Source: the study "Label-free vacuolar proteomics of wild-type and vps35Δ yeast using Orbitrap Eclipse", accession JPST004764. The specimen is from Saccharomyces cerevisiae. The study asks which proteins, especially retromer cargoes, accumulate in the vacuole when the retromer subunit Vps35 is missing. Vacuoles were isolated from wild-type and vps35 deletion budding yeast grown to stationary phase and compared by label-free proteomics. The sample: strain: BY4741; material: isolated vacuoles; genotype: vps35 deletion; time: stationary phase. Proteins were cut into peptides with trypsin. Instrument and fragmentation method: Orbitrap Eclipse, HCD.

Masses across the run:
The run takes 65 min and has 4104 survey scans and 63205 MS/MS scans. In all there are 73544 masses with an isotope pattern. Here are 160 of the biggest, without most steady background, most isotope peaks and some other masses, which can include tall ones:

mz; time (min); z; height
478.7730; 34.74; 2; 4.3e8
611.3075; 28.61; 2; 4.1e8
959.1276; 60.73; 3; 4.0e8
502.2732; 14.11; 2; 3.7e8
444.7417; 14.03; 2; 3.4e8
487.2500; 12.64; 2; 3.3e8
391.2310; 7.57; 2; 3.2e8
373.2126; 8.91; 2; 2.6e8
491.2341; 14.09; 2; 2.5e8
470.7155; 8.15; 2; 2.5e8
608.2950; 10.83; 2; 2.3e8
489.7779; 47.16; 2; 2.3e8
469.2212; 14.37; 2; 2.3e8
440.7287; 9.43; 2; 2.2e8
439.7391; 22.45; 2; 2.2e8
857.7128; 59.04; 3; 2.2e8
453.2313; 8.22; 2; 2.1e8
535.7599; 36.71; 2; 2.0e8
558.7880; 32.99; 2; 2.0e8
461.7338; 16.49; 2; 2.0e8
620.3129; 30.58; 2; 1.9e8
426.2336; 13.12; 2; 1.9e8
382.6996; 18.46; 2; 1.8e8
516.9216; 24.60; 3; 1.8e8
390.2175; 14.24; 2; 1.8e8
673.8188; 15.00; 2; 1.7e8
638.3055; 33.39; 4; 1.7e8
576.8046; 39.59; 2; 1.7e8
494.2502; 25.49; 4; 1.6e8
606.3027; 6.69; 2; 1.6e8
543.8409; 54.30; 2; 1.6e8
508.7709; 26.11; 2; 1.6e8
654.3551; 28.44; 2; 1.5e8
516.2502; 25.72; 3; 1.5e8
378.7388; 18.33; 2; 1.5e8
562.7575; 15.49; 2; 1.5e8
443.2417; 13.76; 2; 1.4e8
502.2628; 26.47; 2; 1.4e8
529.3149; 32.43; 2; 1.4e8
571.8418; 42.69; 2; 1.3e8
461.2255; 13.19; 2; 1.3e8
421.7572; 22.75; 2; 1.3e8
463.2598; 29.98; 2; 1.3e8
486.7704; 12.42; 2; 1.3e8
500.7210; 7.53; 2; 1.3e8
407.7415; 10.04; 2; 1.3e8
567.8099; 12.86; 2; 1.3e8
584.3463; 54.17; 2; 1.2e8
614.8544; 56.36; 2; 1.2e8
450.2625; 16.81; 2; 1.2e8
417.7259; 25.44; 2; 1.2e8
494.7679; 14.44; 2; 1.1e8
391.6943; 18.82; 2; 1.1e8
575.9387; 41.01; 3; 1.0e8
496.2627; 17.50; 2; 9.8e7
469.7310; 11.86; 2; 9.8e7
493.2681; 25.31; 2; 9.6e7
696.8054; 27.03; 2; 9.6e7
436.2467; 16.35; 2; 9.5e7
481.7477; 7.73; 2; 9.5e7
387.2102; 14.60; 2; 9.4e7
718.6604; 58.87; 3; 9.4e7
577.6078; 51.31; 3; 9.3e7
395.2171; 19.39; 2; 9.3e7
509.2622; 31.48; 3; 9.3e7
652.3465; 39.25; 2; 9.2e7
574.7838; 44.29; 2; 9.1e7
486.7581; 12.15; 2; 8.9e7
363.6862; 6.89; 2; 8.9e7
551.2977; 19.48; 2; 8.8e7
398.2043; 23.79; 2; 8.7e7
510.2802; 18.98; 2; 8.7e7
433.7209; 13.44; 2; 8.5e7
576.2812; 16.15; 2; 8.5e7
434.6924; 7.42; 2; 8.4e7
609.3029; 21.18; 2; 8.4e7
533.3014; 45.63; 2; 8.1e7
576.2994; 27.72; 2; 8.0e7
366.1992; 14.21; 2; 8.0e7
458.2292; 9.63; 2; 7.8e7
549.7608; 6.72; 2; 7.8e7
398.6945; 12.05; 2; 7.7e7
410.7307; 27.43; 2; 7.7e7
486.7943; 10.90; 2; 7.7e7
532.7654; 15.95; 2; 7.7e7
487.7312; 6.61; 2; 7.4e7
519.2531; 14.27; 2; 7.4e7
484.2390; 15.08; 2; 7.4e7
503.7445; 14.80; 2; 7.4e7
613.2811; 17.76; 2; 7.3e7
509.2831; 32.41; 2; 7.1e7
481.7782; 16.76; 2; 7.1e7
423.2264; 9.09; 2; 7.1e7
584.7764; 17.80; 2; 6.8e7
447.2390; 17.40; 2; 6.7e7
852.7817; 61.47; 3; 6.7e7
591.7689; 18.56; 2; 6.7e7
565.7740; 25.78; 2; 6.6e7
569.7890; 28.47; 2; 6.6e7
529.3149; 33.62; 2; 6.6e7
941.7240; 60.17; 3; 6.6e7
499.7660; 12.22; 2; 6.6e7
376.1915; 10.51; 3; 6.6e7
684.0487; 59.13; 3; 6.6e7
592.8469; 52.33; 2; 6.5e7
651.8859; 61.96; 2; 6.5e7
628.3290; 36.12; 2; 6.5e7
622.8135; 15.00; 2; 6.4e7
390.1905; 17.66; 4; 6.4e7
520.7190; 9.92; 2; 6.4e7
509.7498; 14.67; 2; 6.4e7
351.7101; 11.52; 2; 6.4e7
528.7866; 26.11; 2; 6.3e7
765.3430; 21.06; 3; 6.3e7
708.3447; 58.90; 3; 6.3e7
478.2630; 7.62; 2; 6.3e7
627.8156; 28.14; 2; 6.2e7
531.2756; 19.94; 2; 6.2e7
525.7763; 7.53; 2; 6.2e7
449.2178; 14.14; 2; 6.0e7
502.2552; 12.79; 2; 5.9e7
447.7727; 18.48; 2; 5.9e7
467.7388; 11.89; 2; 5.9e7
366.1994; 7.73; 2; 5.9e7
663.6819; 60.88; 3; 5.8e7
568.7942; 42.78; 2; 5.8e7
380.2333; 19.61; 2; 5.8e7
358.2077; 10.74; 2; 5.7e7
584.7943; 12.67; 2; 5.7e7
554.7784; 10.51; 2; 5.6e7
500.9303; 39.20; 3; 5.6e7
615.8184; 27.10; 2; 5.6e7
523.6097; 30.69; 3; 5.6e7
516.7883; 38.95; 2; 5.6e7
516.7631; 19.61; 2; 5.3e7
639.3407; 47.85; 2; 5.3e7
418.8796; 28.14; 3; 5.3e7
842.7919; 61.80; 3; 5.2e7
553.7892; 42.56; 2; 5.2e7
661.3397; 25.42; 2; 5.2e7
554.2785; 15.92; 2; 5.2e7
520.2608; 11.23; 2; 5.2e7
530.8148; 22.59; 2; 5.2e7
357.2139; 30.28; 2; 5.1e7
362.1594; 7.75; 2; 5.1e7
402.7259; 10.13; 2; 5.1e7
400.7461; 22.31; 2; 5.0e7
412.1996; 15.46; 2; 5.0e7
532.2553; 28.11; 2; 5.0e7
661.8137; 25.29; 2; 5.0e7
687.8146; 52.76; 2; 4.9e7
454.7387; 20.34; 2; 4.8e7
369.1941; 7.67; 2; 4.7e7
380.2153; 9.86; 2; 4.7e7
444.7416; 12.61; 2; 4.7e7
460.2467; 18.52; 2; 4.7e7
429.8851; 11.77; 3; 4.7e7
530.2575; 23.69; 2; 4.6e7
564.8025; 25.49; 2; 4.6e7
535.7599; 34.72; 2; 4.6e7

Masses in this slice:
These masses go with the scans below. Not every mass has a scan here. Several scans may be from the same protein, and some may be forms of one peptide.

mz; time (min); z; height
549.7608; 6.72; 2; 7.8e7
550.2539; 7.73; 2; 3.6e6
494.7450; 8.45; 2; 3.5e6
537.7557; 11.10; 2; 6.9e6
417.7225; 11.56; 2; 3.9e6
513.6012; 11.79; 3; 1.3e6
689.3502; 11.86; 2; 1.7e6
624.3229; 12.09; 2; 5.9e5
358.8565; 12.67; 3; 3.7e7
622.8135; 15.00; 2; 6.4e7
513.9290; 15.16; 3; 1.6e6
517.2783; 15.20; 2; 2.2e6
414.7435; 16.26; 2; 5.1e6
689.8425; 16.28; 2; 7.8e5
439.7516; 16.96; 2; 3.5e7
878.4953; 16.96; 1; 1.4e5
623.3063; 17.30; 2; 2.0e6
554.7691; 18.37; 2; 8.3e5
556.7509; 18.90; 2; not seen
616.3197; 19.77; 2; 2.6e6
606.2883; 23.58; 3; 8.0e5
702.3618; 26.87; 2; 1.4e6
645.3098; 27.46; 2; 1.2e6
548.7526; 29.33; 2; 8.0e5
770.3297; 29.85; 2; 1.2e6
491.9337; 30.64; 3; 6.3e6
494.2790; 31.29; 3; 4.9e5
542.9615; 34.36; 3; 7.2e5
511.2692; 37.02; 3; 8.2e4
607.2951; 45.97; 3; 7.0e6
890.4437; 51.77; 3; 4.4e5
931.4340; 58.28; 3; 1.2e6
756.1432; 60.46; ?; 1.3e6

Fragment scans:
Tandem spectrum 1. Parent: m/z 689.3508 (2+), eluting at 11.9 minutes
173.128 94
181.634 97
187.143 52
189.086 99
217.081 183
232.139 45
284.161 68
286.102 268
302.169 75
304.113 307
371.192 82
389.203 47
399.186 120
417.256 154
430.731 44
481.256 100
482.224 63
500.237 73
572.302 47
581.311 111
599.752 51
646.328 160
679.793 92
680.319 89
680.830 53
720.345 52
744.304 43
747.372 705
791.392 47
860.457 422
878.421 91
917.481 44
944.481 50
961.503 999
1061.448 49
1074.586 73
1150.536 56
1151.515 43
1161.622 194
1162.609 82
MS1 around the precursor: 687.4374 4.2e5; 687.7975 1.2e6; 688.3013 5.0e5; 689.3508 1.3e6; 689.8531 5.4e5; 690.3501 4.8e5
Proposed sequence: SESITITNDK(+57.02)GR 0.70
Source protein: Endoplasmic reticulum chaperone BiP (KAR2, P16474), if the peptide is right
Peaks accounted for: 232.14 is y2, 417.26 is y3, 646.33 is y5, 747.37 is y6, 860.46 is y7, 430.73 is y7^2, 961.50 is y8, 481.26 is y8^2, 1074.59 is y9, 1161.62 is y10, 581.31 is y10^2, 217.08 is b2, 304.11 is b3, 944.48 is y8-NH3, 572.30 is y10-H2O^2, 286.10 is b3-H2O, 399.19 is b4-H2O, 500.24 is b5-H2O, 189.09 is a2, 680.83 is parent-NH3^2, 284.16 is internal-SIT-H2O, 302.17 is internal-SIT

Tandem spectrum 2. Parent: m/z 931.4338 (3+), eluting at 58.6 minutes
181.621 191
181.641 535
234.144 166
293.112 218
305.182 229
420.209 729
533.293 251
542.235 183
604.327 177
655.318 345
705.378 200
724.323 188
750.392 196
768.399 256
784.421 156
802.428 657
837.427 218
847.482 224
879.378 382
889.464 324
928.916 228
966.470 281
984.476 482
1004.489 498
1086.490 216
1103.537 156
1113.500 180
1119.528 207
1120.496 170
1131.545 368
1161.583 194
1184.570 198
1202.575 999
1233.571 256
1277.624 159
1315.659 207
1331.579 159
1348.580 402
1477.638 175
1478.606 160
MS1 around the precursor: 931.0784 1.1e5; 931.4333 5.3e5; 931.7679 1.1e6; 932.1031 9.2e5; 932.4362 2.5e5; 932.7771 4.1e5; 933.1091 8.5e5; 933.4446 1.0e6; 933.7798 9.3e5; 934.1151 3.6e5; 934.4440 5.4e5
Proposed sequence: EQFHILSEFALEDNDDSPTAIDASK 0.99
Source protein: Guanine nucleotide-exchange factor SEC12 (SEC12, P11655)
Peaks accounted for: 234.14 is y2, 305.18 is y3, 420.21 is y4, 533.29 is y5, 604.33 is y6, 705.38 is y7, 802.43 is y8, 889.46 is y9, 1004.49 is y10, 1119.53 is y11, 1233.57 is y12, 1348.58 is y13, 1477.64 is y14, 542.24 is b4, 655.32 is b5, 768.40 is b6, 984.48 is b8, 1131.55 is b9, 1202.58 is b10, 1315.66 is b11, 784.42 is y8-H2O, 750.39 is b6-H2O, 837.43 is b7-H2O, 966.47 is b8-H2O, 1184.57 is b10-H2O

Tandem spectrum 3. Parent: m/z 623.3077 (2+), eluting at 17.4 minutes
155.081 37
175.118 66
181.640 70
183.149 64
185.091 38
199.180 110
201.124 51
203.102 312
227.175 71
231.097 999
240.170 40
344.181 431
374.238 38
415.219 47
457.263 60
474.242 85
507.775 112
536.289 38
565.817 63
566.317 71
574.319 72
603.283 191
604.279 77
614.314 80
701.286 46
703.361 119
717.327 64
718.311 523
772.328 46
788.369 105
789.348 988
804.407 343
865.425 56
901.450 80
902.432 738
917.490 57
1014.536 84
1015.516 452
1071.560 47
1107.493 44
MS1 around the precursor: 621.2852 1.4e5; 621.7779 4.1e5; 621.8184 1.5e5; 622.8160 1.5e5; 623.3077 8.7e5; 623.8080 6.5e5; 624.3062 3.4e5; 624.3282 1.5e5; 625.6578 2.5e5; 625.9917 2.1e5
Proposed sequence: TEILAN(+0.98)EQGNR 0.98
Source protein: Endoplasmic reticulum chaperone BiP (KAR2, P16474)
Peaks accounted for: 175.12 is y1, 474.24 is y4, 603.28 is y5, 718.31 is y6, 789.35 is y7, 902.43 is y8, 1015.52 is y9, 231.10 is b2, 344.18 is b3, 457.26 is b4, 701.29 is y6-NH3, 772.33 is y7-NH3, 203.10 is a2, 199.18 is internal-IL-CO, 227.18 is internal-IL

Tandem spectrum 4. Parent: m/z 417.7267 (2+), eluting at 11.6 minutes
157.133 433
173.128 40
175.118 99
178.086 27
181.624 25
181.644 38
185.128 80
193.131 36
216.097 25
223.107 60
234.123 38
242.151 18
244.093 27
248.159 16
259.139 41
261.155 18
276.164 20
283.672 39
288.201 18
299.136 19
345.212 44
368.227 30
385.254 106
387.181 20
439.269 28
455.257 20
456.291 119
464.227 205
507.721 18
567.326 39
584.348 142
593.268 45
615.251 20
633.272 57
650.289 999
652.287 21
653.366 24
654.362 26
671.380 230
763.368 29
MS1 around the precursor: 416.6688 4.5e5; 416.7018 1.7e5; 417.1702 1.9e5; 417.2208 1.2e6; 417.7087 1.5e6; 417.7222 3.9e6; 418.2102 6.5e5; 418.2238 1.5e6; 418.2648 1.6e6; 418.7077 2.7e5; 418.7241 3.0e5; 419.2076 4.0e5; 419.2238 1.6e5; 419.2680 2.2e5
Proposed sequence: YSQAPLR 0.99
Source protein: Aldehyde dehydrogenase 5, mitochondrial (ALD5, P40047)
Peaks accounted for: 175.12 is y1, 288.20 is y2, 385.25 is y3, 456.29 is y4, 584.35 is y5, 671.38 is y6, 368.23 is y3-NH3, 439.27 is y4-NH3, 567.33 is y5-NH3, 653.37 is y6-H2O, 223.11 is a2

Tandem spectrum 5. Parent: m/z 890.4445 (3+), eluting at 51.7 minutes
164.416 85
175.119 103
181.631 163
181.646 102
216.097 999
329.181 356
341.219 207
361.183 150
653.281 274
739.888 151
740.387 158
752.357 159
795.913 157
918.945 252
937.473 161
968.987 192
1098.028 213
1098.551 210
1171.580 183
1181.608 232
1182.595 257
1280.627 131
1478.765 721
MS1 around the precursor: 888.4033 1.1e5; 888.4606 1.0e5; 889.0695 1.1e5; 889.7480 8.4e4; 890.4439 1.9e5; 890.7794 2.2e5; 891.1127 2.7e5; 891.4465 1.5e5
Proposed sequence: SQIFSTAVDNQPTVMIK(+57.02)VYEGER 0.40
Source protein: Endoplasmic reticulum chaperone BiP (KAR2, P16474), if the peptide is right
Peaks accounted for: 175.12 is y1, 361.18 is y3, 653.28 is y5, 752.36 is y6, 937.47 is y7, 1181.61 is y9, 1478.77 is y12, 739.89 is y12^2, 216.10 is b2, 329.18 is b3, 740.39 is y12^2 13C

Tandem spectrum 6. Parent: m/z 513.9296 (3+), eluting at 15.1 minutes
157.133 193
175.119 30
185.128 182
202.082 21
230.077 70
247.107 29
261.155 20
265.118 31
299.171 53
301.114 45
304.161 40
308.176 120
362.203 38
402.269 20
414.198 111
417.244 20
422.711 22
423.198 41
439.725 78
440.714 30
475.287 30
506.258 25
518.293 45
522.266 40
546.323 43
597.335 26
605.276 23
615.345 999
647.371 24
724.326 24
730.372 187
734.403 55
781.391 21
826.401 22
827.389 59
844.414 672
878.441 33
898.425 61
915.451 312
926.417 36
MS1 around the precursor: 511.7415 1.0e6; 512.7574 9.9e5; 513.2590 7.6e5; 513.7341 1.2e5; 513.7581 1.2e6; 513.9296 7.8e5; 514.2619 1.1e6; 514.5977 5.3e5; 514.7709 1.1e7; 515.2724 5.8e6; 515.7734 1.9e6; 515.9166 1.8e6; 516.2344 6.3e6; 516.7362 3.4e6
Proposed sequence: HGIDVSDNNK(+58.01)ALAK 0.40
Source protein: Endoplasmic reticulum chaperone BiP (KAR2, P16474), if the peptide is right
Peaks accounted for: 402.27 is y4, 308.18 is b3, 423.20 is b4, 522.27 is b5, 724.33 is b7, 605.28 is b11^2

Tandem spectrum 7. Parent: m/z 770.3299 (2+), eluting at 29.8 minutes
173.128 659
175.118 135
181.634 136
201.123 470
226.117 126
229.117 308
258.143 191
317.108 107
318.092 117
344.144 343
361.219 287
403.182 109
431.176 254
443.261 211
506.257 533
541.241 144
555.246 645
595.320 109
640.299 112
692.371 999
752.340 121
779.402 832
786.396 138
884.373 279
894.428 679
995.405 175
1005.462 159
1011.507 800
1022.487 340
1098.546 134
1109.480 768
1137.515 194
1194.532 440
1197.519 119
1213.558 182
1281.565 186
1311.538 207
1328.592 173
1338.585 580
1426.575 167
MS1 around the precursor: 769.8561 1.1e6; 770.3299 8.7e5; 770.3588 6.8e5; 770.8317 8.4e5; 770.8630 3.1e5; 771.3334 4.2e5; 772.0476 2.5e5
Proposed sequence: no reliable match
Several fragments fit a peptide of similar m/z: SLGSGDQDSPSFSVR [z=2] - 175.12 is y1, 201.12 is b2, 258.14 is b3, 361.22 is y3, 595.32 is y5, 692.37 is y6, 779.40 is y7, 894.43 is y8, 1022.49 is y9, 1137.52 is y10, 1194.53 is y11, 1281.57 is y12, 1338.59 is y13

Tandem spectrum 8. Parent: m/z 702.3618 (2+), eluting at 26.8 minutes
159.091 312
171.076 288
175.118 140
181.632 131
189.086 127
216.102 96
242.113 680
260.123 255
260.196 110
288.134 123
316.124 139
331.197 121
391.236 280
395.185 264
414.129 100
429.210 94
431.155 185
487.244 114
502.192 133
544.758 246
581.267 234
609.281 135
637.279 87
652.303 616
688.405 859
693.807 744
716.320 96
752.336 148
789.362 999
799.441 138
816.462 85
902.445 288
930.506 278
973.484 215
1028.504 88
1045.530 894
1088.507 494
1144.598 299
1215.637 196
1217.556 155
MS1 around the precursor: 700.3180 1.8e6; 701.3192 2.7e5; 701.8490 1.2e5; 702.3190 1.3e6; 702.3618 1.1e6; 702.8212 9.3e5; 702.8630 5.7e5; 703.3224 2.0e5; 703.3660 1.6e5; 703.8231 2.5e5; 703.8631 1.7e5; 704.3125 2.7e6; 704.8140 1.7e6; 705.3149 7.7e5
Proposed sequence: STAVDNQPTVMIK 0.99
Source protein: Endoplasmic reticulum chaperone BiP (KAR2, P16474)
Peaks accounted for: 260.20 is y2, 391.24 is y3, 688.41 is y6, 816.46 is y7, 930.51 is y8, 1045.53 is y9, 1144.60 is y10, 1215.64 is y11, 189.09 is b2, 260.12 is b3, 716.32 is b7, 799.44 is y7-NH3, 1028.50 is y9-NH3, 171.08 is b2-H2O, 242.11 is b3-H2O

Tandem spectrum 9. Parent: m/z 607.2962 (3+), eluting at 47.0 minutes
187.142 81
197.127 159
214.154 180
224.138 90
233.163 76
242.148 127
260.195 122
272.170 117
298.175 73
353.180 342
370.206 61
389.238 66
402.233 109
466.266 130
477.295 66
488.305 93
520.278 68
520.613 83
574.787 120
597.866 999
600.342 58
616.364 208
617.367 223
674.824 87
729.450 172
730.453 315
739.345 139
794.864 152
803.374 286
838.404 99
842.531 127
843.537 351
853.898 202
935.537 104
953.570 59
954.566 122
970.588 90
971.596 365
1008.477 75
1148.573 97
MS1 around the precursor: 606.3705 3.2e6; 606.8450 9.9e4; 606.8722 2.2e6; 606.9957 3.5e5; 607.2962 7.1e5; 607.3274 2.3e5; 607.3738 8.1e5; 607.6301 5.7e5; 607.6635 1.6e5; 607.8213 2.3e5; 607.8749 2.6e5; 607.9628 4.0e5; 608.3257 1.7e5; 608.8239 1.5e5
Proposed sequence: LTQEEIDRMVEEAEK 0.90
Source protein: Endoplasmic reticulum chaperone BiP (KAR2, P16474)
Peaks accounted for: 674.82 is y11^2, 739.35 is y12^2, 803.37 is y13^2, 853.90 is y14^2, 794.86 is y13-NH3^2, 197.13 is b2-H2O, 187.14 is a2

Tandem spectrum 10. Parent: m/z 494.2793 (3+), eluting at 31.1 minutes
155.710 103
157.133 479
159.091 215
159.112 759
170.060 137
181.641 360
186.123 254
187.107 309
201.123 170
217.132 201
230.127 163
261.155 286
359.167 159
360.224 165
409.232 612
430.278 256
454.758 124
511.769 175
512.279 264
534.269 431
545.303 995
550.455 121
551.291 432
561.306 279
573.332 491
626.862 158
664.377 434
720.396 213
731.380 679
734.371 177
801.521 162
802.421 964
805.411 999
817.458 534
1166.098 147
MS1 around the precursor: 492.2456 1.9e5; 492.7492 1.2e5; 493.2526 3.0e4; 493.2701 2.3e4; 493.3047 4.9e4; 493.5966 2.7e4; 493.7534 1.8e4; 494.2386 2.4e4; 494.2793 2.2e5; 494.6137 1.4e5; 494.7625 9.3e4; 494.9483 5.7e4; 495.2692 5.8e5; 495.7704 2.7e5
Proposed sequence: DIK(+57.02)HLPFNVVNK 0.70
Source protein: Endoplasmic reticulum chaperone BiP (KAR2, P16474), if the peptide is right
Peaks accounted for: 261.16 is y2, 360.22 is y3, 573.33 is y5, 720.40 is y6, 817.46 is y7, 409.23 is y7^2, 626.86 is y10^2, 551.29 is b4, 664.38 is b5, 454.76 is b7^2, 511.77 is b8^2, 561.31 is b9^2, 534.27 is b4-NH3, 201.12 is a2

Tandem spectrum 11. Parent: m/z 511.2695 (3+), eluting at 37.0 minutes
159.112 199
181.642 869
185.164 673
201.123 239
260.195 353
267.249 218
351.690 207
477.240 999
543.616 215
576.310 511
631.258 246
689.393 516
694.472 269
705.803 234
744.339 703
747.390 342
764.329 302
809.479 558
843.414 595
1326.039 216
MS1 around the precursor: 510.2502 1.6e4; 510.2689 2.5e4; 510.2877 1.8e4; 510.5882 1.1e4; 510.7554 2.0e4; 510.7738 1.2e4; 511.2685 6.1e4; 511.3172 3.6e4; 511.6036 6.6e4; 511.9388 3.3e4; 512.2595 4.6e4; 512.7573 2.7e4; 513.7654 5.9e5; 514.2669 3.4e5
Proposed sequence: K(+58.01)DVDDIVLVGGSTR 0.35
Source protein: Endoplasmic reticulum chaperone BiP (KAR2, P16474), if the peptide is right
Peaks accounted for: 477.24 is y5, 576.31 is y6, 689.39 is y7, 631.26 is b5, 744.34 is b6, 843.41 is b7, 159.11 is a1

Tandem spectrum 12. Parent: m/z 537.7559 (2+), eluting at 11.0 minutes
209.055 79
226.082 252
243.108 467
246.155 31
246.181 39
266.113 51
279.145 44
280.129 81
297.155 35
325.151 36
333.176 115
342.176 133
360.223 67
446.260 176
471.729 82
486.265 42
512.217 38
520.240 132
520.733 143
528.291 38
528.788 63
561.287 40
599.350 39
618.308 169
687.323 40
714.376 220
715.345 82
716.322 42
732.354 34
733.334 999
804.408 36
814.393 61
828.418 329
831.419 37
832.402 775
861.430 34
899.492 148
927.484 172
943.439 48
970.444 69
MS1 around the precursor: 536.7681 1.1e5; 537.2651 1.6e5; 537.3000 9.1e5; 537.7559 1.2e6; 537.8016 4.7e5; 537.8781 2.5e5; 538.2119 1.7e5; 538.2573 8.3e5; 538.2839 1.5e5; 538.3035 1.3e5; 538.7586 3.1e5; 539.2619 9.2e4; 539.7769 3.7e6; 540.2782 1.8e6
Proposed sequence: NQVN(+0.98)GDLGEK 0.99
Source protein: Endoplasmic reticulum chaperone BiP (KAR2, P16474)
Peaks accounted for: 333.18 is y3, 446.26 is y4, 561.29 is y5, 618.31 is y6, 733.33 is y7, 832.40 is y8, 243.11 is b2, 342.18 is b3, 814.39 is y8-H2O, 943.44 is y9-NH3, 471.73 is y9-H2O^2, 226.08 is b2-NH3, 325.15 is b3-NH3

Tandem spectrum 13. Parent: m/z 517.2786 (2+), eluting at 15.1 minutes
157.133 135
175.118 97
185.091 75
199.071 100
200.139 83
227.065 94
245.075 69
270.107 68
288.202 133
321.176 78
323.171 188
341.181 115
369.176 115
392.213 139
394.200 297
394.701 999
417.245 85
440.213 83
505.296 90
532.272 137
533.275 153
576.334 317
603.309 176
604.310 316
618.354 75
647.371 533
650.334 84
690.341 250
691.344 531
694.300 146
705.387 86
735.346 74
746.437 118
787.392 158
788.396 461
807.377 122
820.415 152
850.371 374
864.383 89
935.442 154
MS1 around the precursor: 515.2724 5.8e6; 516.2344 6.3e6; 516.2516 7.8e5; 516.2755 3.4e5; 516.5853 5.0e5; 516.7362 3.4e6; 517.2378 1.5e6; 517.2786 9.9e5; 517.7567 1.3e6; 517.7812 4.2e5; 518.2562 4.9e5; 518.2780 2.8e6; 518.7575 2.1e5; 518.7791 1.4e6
Proposed sequence: EGTVAAIASSK 0.99
Source protein: Guanine nucleotide-exchange factor SEC12 (SEC12, P11655)
Peaks accounted for: 321.18 is y3, 392.21 is y4, 505.30 is y5, 576.33 is y6, 647.37 is y7, 746.44 is y8, 270.11 is b3-H2O, 369.18 is b4-H2O, 440.21 is b5-H2O
Probably mixed in: VDDSTLASAR [z=2] - 175.12 is y1, 618.35 is y6, 705.39 is y7, 820.42 is y8, 935.44 is y9

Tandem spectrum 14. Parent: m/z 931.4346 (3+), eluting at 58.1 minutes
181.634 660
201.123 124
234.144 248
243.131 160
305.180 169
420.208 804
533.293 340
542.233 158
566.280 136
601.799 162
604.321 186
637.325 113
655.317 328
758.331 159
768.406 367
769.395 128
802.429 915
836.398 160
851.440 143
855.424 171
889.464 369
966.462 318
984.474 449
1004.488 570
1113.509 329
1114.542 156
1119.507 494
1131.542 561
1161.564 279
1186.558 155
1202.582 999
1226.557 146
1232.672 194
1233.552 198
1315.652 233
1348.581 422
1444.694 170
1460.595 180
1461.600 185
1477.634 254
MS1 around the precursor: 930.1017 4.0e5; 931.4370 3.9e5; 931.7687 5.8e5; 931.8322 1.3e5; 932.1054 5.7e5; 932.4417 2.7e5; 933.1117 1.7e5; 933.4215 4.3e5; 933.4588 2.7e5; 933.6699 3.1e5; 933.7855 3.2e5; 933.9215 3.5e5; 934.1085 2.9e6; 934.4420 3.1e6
Same precursor as scan 2 and at about the same time. Recurring here: that scan's y6, y8, y9, y10, y11, y12, y13 and y14.
Proposed sequence: EQFHILSEFALEDNDDSPTAIDASK 0.99
Source protein: Guanine nucleotide-exchange factor SEC12 (SEC12, P11655)
Peaks accounted for: 234.14 is y2, 305.18 is y3, 420.21 is y4, 533.29 is y5, 604.32 is y6, 802.43 is y8, 889.46 is y9, 1004.49 is y10, 1119.51 is y11, 1233.55 is y12, 1348.58 is y13, 1477.63 is y14, 542.23 is b4, 655.32 is b5, 768.41 is b6, 855.42 is b7, 984.47 is b8, 1131.54 is b9, 566.28 is b9^2, 1202.58 is b10, 601.80 is b10^2, 1315.65 is b11, 1444.69 is b12, 1460.60 is y14-NH3, 966.46 is b8-H2O, 201.12 is internal-LS, 243.13 is internal-LE, 1461.60 is y14-NH3 13C

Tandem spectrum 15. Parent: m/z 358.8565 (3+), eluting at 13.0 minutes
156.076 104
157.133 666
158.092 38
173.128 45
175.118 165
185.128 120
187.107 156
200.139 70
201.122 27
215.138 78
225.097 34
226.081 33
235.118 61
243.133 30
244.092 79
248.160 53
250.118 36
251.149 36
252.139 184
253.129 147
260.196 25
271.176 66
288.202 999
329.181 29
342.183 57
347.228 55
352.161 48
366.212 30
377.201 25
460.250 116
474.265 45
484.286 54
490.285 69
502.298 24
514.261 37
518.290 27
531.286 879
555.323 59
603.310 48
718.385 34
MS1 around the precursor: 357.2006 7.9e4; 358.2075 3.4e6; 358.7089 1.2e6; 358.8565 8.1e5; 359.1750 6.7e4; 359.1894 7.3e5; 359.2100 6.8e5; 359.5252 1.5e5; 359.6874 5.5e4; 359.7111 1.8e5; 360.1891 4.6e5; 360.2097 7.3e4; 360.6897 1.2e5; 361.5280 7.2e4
Proposed sequence: LENYAHSLK 0.90
Source protein: Endoplasmic reticulum chaperone BiP (KAR2, P16474)
Peaks accounted for: 260.20 is y2, 347.23 is y3, 484.29 is y4, 555.32 is y5, 718.39 is y6, 243.13 is b2, 215.14 is a2, 329.18 is a3

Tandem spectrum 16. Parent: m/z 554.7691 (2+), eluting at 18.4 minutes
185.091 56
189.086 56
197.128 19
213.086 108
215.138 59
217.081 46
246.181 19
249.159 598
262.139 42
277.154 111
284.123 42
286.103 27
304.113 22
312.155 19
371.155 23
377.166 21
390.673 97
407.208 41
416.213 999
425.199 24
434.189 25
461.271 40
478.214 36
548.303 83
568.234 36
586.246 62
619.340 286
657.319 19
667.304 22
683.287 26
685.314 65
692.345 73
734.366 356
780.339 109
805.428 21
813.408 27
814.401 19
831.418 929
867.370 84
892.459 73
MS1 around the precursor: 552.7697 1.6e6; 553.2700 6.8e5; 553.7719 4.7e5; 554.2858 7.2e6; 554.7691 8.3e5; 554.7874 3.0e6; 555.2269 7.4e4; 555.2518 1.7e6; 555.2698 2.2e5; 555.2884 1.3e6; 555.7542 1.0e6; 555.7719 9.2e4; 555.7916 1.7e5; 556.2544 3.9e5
Proposed sequence: SESITITN(+0.98)DK 0.75
Source protein: Endoplasmic reticulum chaperone BiP (KAR2, P16474), if the peptide is right
Peaks accounted for: 262.14 is y2, 377.17 is y3, 478.21 is y4, 692.35 is y6, 805.43 is y7, 892.46 is y8, 217.08 is b2, 304.11 is b3, 286.10 is b3-H2O, 189.09 is a2

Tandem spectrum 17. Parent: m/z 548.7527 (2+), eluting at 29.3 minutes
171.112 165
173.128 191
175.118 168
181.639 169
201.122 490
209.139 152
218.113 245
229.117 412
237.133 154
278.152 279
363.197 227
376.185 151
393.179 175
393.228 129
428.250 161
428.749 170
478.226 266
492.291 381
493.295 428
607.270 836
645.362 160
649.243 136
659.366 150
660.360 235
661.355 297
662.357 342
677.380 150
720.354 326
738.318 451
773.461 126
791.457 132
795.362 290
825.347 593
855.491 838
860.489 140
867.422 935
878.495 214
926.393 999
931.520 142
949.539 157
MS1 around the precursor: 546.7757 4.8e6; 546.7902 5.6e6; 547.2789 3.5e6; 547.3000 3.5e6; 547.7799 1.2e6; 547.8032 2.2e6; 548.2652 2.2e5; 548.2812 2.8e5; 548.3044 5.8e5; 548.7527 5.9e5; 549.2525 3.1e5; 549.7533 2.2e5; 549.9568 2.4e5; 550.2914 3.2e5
Proposed sequence: GITSMDVDMK 0.99
Source protein: Guanine nucleotide-exchange factor SEC12 (SEC12, P11655)
Peaks accounted for: 278.15 is y2, 393.18 is y3, 607.27 is y5, 738.32 is y6, 825.35 is y7, 926.39 is y8, 171.11 is b2

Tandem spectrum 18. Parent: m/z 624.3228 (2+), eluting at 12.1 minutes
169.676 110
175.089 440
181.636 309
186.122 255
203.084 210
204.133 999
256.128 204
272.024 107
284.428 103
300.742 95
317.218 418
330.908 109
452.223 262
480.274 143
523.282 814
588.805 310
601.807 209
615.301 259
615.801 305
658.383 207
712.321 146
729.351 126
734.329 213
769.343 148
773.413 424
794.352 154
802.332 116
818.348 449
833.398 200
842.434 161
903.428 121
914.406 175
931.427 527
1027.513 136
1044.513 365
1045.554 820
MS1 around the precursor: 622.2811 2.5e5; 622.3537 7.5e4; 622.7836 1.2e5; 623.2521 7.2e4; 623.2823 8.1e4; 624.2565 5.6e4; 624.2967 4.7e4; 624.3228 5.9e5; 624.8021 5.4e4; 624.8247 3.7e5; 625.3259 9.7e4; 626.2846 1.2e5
Proposed sequence: AMSK(+57.02)DNNLLGK 0.75
Source protein: Endoplasmic reticulum chaperone BiP (KAR2, P16474), if the peptide is right
Peaks accounted for: 204.13 is y2, 317.22 is y3, 658.38 is y6, 773.41 is y7, 1045.55 is y9, 523.28 is y9^2, 588.81 is y10^2, 203.08 is b2, 818.35 is b7, 931.43 is b8, 1044.51 is b9, 186.12 is y2-H2O, 914.41 is b8-NH3, 175.09 is a2, 903.43 is a8

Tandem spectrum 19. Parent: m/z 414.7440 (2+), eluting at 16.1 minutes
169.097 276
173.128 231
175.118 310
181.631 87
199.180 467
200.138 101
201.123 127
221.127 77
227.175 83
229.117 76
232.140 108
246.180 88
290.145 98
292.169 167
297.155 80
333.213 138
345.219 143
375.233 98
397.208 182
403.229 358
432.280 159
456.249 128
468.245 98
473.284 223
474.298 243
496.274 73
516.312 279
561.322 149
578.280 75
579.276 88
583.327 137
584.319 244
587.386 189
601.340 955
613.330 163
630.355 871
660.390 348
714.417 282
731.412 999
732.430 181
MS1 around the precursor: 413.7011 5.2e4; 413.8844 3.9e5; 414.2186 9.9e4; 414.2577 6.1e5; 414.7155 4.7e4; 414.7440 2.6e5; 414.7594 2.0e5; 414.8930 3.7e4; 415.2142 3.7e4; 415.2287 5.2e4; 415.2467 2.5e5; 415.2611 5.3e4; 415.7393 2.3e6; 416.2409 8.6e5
Proposed sequence: PAVEVSVK 0.99
Source protein: Endoplasmic reticulum chaperone BiP (KAR2, P16474)
Peaks accounted for: 246.18 is y2, 333.21 is y3, 432.28 is y4, 561.32 is y5, 660.39 is y6, 169.10 is b2, 397.21 is b4, 496.27 is b5

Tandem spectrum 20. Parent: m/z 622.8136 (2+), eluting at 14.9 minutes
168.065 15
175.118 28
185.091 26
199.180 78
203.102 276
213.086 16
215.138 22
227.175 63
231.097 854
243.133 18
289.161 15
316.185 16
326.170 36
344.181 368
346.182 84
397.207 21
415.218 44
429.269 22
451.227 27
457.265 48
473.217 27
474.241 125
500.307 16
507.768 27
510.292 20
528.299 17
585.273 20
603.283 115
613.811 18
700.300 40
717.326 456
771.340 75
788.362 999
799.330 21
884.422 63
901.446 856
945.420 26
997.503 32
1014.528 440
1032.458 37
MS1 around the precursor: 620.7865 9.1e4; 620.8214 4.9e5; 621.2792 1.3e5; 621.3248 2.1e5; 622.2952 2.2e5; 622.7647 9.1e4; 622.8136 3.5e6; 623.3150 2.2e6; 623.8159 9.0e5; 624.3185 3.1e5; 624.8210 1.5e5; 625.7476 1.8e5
Relative to scan 3, the neutral mass is about 0.99 Da lighter. The peaks in common include scan 3's b2, b3, b4, y1, y4 and y5. Moved by the same mass: that scan's y6 to 717.33, y7 to 788.36, y8 to 901.45, y9 to 1014.53.
Proposed sequence: TEILANEQGNR 0.99
Source protein: Endoplasmic reticulum chaperone BiP (KAR2, P16474)
Peaks accounted for: 175.12 is y1, 289.16 is y2, 346.18 is y3, 474.24 is y4, 603.28 is y5, 717.33 is y6, 788.36 is y7, 901.45 is y8, 451.23 is y8^2, 1014.53 is y9, 507.77 is y9^2, 231.10 is b2, 344.18 is b3, 457.27 is b4, 528.30 is b5, 585.27 is y5-H2O, 700.30 is y6-NH3, 771.34 is y7-NH3, 884.42 is y8-NH3, 997.50 is y9-NH3, 213.09 is b2-H2O, 326.17 is b3-H2O, 510.29 is b5-H2O, 203.10 is a2, 316.19 is a3, 429.27 is a4, 500.31 is a5, 613.81 is parent-H2O^2, 199.18 is internal-IL-CO, 215.14 is internal-EI-CO, 227.18 is internal-IL, 243.13 is internal-EI

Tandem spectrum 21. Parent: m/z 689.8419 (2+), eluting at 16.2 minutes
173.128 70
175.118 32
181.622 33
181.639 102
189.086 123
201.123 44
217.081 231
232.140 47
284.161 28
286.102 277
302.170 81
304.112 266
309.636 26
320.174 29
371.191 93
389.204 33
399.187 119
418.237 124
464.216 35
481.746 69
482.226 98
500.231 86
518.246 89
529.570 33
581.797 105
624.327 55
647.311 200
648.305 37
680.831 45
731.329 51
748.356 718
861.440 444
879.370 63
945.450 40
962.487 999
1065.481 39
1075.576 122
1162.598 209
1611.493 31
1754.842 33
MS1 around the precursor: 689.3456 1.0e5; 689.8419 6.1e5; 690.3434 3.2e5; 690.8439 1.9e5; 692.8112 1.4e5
Proposed sequence: SESITITNDK(+58.01)GR 0.75
Source protein: Endoplasmic reticulum chaperone BiP (KAR2, P16474), if the peptide is right
Peaks accounted for: 175.12 is y1, 232.14 is y2, 418.24 is y3, 647.31 is y5, 748.36 is y6, 861.44 is y7, 962.49 is y8, 481.75 is y8^2, 1075.58 is y9, 1162.60 is y10, 581.80 is y10^2, 217.08 is b2, 304.11 is b3, 518.25 is b5, 731.33 is y6-NH3, 945.45 is y8-NH3, 286.10 is b3-H2O, 399.19 is b4-H2O, 500.23 is b5-H2O, 189.09 is a2, 680.83 is parent-H2O^2, 173.13 is internal-SI-CO, 201.12 is internal-SI, 284.16 is internal-SIT-H2O, 302.17 is internal-SIT

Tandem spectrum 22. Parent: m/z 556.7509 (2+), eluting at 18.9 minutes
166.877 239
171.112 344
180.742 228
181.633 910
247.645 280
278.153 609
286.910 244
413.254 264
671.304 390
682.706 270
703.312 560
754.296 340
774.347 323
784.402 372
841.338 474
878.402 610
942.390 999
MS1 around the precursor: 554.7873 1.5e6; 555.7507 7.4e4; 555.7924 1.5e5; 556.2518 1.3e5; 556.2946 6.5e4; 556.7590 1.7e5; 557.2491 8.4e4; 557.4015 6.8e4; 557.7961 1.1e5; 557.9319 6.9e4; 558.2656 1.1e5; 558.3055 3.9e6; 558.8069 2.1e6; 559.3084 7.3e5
Against scan 17, this peptide measures about 16.00 Da heavier. Shared peaks include that scan's b2 and y2. Shifted by that mass: that scan's y7 to 841.34, y8 to 942.39.
Proposed sequence: GITSM(+15.99)DVDMK 0.85
Source protein: Guanine nucleotide-exchange factor SEC12 (SEC12, P11655)
Peaks accounted for: 278.15 is y2, 841.34 is y7, 942.39 is y8, 171.11 is b2

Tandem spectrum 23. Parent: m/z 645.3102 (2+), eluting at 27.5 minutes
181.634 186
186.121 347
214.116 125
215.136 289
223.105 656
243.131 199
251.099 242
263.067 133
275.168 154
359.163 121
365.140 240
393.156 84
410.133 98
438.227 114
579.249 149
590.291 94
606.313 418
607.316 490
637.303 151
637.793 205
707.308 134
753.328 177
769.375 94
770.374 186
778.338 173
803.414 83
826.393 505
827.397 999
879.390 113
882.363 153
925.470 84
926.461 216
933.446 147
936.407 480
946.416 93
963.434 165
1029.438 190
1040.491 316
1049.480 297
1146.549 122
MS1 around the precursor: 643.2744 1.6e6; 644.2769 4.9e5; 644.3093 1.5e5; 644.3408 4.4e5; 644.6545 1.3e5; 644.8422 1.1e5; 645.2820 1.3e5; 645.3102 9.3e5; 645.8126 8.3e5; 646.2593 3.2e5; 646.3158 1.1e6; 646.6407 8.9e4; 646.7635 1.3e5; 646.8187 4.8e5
Proposed sequence: SYNVGYPAYGAK 0.99
Source protein: Guanine nucleotide-exchange factor SEC12 (SEC12, P11655)
Peaks accounted for: 275.17 is y3, 438.23 is y4, 606.31 is y6, 769.38 is y7, 826.39 is y8, 925.47 is y9, 251.10 is b2, 365.14 is b3, 223.11 is a2

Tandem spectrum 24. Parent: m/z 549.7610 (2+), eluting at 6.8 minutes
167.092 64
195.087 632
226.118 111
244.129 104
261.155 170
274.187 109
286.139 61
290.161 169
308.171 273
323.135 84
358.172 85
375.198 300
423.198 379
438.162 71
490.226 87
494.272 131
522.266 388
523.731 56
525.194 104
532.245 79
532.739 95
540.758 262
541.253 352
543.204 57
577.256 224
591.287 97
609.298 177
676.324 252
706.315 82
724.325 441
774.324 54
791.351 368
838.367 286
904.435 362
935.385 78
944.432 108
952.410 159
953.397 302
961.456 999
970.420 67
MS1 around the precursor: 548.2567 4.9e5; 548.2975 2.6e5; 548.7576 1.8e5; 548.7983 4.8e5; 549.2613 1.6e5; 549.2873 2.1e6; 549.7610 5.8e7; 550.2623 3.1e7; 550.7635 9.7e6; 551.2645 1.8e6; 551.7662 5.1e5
Proposed sequence: HGIDVSDNNK 0.99
Source protein: Endoplasmic reticulum chaperone BiP (KAR2, P16474)
Peaks accounted for: 261.16 is y2, 375.20 is y3, 490.23 is y4, 577.26 is y5, 676.32 is y6, 791.35 is y7, 904.44 is y8, 961.46 is y9, 195.09 is b2, 308.17 is b3, 423.20 is b4, 522.27 is b5, 609.30 is b6, 724.33 is b7, 838.37 is b8, 952.41 is b9, 244.13 is y2-NH3, 358.17 is y3-NH3, 774.32 is y7-NH3, 944.43 is y9-NH3, 290.16 is b3-H2O, 591.29 is b6-H2O, 706.32 is b7-H2O, 935.39 is b9-NH3, 167.09 is a2, 494.27 is a5, 540.76 is parent-H2O^2, 541.25 is parent-NH3^2, 286.14 is internal-GID

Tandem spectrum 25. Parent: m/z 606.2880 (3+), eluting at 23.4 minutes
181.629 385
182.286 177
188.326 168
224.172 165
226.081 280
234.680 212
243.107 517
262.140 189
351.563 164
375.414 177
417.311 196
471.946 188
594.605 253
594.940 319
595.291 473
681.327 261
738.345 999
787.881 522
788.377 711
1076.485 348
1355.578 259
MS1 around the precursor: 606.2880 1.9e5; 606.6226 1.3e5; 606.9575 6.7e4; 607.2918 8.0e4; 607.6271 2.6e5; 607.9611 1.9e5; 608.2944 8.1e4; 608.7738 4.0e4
Proposed sequence: NQVNGDLGEKLEEEDK 0.90
Source protein: Endoplasmic reticulum chaperone BiP (KAR2, P16474)
Peaks accounted for: 262.14 is y2, 595.29 is y10^2, 681.33 is y12^2, 738.35 is y13^2, 787.88 is y14^2, 243.11 is b2, 226.08 is b2-NH3, 788.38 is y14^2 13C

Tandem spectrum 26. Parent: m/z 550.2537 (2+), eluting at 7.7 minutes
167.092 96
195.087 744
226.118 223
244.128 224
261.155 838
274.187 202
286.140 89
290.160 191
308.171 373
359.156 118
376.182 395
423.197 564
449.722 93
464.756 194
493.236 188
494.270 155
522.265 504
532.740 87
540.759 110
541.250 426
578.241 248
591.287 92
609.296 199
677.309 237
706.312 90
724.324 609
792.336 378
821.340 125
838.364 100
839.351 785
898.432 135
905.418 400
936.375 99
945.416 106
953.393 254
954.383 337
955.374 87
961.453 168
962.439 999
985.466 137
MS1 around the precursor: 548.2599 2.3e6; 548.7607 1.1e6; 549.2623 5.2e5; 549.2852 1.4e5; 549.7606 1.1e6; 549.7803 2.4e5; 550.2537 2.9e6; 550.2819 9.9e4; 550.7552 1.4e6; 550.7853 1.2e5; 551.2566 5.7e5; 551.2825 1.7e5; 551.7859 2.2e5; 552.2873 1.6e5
Relative to scan 24, the neutral mass is about 0.99 Da heavier. Recurring here: that scan's b2, b3, b4, b5, b6, b7 and y2. Shifted by that mass: scan 24's b8 to 839.35, b9 to 953.39, y3 to 376.18, y5 to 578.24, y6 to 677.31.
Proposed sequence: HGIDVSDN(+0.98)NK 0.99
Source protein: Endoplasmic reticulum chaperone BiP (KAR2, P16474)
Peaks accounted for: 261.16 is y2, 376.18 is y3, 578.24 is y5, 677.31 is y6, 792.34 is y7, 905.42 is y8, 962.44 is y9, 195.09 is b2, 308.17 is b3, 423.20 is b4, 522.27 is b5, 609.30 is b6, 724.32 is b7, 839.35 is b8, 953.39 is b9, 244.13 is y2-NH3, 359.16 is y3-NH3, 945.42 is y9-NH3, 290.16 is b3-H2O, 591.29 is b6-H2O, 706.31 is b7-H2O, 821.34 is b8-H2O, 936.38 is b9-NH3, 167.09 is a2, 494.27 is a5, 541.25 is parent-H2O^2, 286.14 is internal-GID

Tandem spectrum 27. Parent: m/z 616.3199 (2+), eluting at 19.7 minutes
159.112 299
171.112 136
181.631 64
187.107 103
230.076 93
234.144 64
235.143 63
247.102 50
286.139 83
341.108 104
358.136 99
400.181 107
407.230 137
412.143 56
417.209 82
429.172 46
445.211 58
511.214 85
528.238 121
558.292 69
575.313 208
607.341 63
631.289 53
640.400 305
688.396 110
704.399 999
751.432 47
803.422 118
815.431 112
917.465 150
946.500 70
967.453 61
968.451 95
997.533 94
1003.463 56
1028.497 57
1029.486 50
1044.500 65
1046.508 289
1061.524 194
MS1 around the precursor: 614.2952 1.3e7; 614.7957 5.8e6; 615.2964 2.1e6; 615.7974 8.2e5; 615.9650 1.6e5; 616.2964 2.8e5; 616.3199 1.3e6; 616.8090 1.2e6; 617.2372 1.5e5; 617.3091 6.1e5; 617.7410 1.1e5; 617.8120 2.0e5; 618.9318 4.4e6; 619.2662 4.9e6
Proposed sequence: AVDNQPTVM(+15.99)IK 0.99
Source protein: Endoplasmic reticulum chaperone BiP (KAR2, P16474)
Peaks accounted for: 407.23 is y3, 607.34 is y5, 704.40 is y6, 946.50 is y8, 1061.52 is y9, 171.11 is b2, 286.14 is b3, 400.18 is b4, 528.24 is b5, 640.40 is y6-CH4SO, 815.43 is y7-NH3, 997.53 is y9-CH4SO, 1044.50 is y9-NH3, 511.21 is b5-NH3, 230.08 is internal-DN, 358.14 is internal-DNQ, 445.21 is internal-PTVM(+15.99), 558.29 is internal-PTVM(+15.99)I

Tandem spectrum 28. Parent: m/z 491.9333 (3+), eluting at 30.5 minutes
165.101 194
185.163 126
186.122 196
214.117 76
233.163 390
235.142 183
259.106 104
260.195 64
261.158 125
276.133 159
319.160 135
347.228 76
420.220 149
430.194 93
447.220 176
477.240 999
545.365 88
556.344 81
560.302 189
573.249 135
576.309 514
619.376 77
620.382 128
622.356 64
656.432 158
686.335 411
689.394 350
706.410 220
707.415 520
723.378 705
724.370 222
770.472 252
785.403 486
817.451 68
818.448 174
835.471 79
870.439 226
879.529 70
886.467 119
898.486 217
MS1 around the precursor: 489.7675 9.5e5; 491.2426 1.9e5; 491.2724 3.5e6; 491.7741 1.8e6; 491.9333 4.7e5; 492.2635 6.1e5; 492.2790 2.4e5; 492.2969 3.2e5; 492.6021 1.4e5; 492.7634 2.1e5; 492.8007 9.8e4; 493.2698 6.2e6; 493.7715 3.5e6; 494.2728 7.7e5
Proposed sequence: KDVDDIVLVGGSTR 0.85
Source protein: Endoplasmic reticulum chaperone BiP (KAR2, P16474)
Peaks accounted for: 420.22 is y4, 477.24 is y5, 576.31 is y6, 689.39 is y7, 573.25 is b5, 686.34 is b6, 785.40 is b7, 898.49 is b8, 214.12 is internal-VGG

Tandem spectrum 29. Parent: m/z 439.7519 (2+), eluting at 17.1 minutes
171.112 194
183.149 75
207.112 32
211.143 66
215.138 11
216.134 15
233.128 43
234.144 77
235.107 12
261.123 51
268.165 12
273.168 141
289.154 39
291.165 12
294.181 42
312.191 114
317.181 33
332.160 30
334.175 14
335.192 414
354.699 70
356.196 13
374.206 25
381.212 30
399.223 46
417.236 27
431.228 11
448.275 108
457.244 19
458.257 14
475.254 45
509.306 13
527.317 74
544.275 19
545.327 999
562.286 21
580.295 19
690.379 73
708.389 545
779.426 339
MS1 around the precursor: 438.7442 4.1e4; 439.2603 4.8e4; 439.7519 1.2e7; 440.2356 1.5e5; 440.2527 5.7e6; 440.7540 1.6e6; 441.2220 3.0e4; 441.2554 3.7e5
Proposed sequence: VAYPITSK 0.99
Source protein: Endoplasmic reticulum chaperone BiP (KAR2, P16474)
Peaks accounted for: 234.14 is y2, 335.19 is y3, 448.28 is y4, 545.33 is y5, 273.17 is y5^2, 708.39 is y6, 354.70 is y6^2, 779.43 is y7, 171.11 is b2, 334.18 is b3, 431.23 is b4, 216.13 is y2-H2O, 317.18 is y3-H2O, 527.32 is y5-H2O, 690.38 is y6-H2O, 381.21 is y7-H2O^2, 183.15 is internal-PI-CO, 207.11 is internal-AY-CO, 211.14 is internal-PI, 215.14 is internal-IT, 233.13 is internal-YP-CO, 235.11 is internal-AY, 261.12 is internal-YP, 294.18 is internal-PIT-H2O, 312.19 is internal-PIT, 332.16 is internal-AYP, 374.21 is internal-YPI, 399.22 is internal-PITS, 475.25 is internal-YPIT

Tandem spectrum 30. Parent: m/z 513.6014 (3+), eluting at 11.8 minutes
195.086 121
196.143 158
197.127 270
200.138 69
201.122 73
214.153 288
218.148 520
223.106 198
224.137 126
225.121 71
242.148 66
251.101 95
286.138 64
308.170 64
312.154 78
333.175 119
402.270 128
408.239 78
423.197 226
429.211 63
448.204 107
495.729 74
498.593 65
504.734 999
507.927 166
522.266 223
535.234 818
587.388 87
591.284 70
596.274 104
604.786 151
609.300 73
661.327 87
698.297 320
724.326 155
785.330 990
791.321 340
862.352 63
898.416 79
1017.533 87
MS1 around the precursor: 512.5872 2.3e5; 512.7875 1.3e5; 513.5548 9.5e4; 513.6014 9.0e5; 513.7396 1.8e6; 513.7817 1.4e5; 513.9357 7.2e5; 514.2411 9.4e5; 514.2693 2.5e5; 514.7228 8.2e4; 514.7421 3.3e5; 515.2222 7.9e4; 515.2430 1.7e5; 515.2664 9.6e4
Relative to scan 24, the neutral mass is about 440.27 Da heavier. Shared peaks include scan 24's b2, b3, b4, b5, b6 and b7. Shifted by that mass: that scan's y5 to 1017.53 (y9 here).
Proposed sequence: HGIDVSDNNK(+57.02)ALAK 0.75
Source protein: Endoplasmic reticulum chaperone BiP (KAR2, P16474), if the peptide is right
Peaks accounted for: 218.15 is y2, 402.27 is y4, 587.39 is y5, 408.24 is y7^2, 1017.53 is y9, 195.09 is b2, 308.17 is b3, 423.20 is b4, 522.27 is b5, 609.30 is b6, 724.33 is b7, 604.79 is b11^2, 661.33 is b12^2, 200.14 is y2-H2O, 201.12 is y2-NH3, 591.28 is b6-H2O, 596.27 is b11-NH3^2, 507.93 is parent-NH3^3, 286.14 is internal-GID

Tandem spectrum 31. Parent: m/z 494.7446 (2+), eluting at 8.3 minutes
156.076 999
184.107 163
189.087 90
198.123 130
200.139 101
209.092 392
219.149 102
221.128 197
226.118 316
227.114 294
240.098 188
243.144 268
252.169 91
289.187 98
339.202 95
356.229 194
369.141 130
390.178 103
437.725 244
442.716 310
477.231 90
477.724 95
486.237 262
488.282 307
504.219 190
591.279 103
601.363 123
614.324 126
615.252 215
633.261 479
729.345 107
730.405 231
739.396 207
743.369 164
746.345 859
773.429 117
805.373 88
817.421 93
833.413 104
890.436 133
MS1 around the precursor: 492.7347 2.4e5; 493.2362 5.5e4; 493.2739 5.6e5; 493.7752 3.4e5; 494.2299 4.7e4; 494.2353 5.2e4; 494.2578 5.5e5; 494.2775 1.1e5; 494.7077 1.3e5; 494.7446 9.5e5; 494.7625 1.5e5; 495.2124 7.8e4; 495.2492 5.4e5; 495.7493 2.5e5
Proposed sequence: NKLENYAH 0.99
Source protein: Endoplasmic reticulum chaperone BiP (KAR2, P16474)
Peaks accounted for: 156.08 is y1, 227.11 is y2, 390.18 is y3, 504.22 is y4, 633.26 is y5, 746.35 is y6, 437.73 is y7^2, 243.14 is b2, 356.23 is b3, 833.41 is b7, 615.25 is y5-H2O, 226.12 is b2-NH3, 339.20 is b3-NH3, 486.24 is parent-NH3^2

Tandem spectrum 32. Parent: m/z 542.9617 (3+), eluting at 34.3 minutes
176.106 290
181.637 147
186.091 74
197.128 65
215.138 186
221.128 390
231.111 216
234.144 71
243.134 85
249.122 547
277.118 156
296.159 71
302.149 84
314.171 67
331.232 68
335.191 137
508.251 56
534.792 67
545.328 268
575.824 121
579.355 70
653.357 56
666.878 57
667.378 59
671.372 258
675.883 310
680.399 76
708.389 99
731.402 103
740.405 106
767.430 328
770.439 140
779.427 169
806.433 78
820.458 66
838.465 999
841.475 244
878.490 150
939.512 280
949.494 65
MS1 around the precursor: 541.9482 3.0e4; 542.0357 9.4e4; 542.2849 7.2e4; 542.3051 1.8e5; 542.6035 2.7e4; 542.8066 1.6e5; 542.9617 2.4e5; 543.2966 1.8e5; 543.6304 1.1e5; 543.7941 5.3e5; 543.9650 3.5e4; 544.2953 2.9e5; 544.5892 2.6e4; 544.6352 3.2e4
Relative to scan 29, the neutral mass is about 748.37 Da heavier. Shared peaks include scan 29's y2, y3, y5, y6 and y7.
Proposed sequence: FESLSK(+57.02)VAYPITSK 0.75
Source protein: Endoplasmic reticulum chaperone BiP (KAR2, P16474), if the peptide is right
Peaks accounted for: 234.14 is y2, 335.19 is y3, 545.33 is y5, 708.39 is y6, 779.43 is y7, 878.49 is y8, 575.82 is y10^2, 675.88 is y12^2, 740.41 is y13^2, 277.12 is b2, 666.88 is y12-H2O^2, 731.40 is y13-H2O^2, 249.12 is a2, 667.38 is y12-H2O^2 13C

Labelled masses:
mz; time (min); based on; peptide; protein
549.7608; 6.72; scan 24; HGIDVSDNNK; KAR2
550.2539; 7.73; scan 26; HGIDVSDN(+0.98)NK; KAR2
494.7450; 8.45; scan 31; NKLENYAH; KAR2
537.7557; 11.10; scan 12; NQVN(+0.98)GDLGEK; KAR2
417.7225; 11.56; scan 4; YSQAPLR; ALD5
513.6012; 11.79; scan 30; HGIDVSDNNK(+57.02)ALAK (uncertain); KAR2, if the peptide is right
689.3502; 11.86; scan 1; SESITITNDK(+57.02)GR (uncertain); KAR2, if the peptide is right
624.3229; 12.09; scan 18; AMSK(+57.02)DNNLLGK (uncertain); KAR2, if the peptide is right
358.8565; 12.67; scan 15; LENYAHSLK; KAR2
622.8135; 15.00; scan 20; TEILANEQGNR; KAR2
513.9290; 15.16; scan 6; HGIDVSDNNK(+58.01)ALAK (only a guess); KAR2, if the peptide is right
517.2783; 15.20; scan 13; EGTVAAIASSK; SEC12
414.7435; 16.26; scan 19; PAVEVSVK; KAR2
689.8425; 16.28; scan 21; SESITITNDK(+58.01)GR (uncertain); KAR2, if the peptide is right
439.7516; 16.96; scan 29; VAYPITSK; KAR2
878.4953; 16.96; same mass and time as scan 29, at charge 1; VAYPITSK; KAR2
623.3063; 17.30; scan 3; TEILAN(+0.98)EQGNR; KAR2
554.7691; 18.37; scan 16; SESITITN(+0.98)DK (uncertain); KAR2, if the peptide is right
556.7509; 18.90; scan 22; GITSM(+15.99)DVDMK; SEC12
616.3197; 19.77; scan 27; AVDNQPTVM(+15.99)IK; KAR2
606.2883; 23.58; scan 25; NQVNGDLGEKLEEEDK; KAR2
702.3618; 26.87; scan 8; STAVDNQPTVMIK; KAR2
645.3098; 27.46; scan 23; SYNVGYPAYGAK; SEC12
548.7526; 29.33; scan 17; GITSMDVDMK; SEC12
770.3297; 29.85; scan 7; unknown; -
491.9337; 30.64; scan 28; KDVDDIVLVGGSTR; KAR2
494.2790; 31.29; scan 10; DIK(+57.02)HLPFNVVNK (uncertain); KAR2, if the peptide is right
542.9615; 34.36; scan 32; FESLSK(+57.02)VAYPITSK (uncertain); KAR2, if the peptide is right
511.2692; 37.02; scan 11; K(+58.01)DVDDIVLVGGSTR (only a guess); KAR2, if the peptide is right
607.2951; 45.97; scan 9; LTQEEIDRMVEEAEK; KAR2
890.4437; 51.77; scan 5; SQIFSTAVDNQPTVMIK(+57.02)VYEGER (only a guess); KAR2, if the peptide is right
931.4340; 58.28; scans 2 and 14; EQFHILSEFALEDNDDSPTAIDASK; SEC12
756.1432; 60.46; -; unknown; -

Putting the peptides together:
- Scans 2, 13, 14, 17, 22 and 23: 4 peptides of Guanine nucleotide-exchange factor SEC12 (SEC12, P11655). These scans cover residues 7-18, 56-80, 141-151 and 268-277 of its 471 residues.
- Scans 3, 8, 9, 12, 15, 19, 20, 24, 25, 26, 27, 28, 29 and 31: 12 peptides of Endoplasmic reticulum chaperone BiP (KAR2, P16474). These scans cover residues 72-82, 147-154, 294-303, 374-387, 472-484, 553-567, 583-609 and 645-652 of its 682 residues. Scans 1, 5, 6, 10, 11, 16, 18, 21, 30 and 32 may belong here too.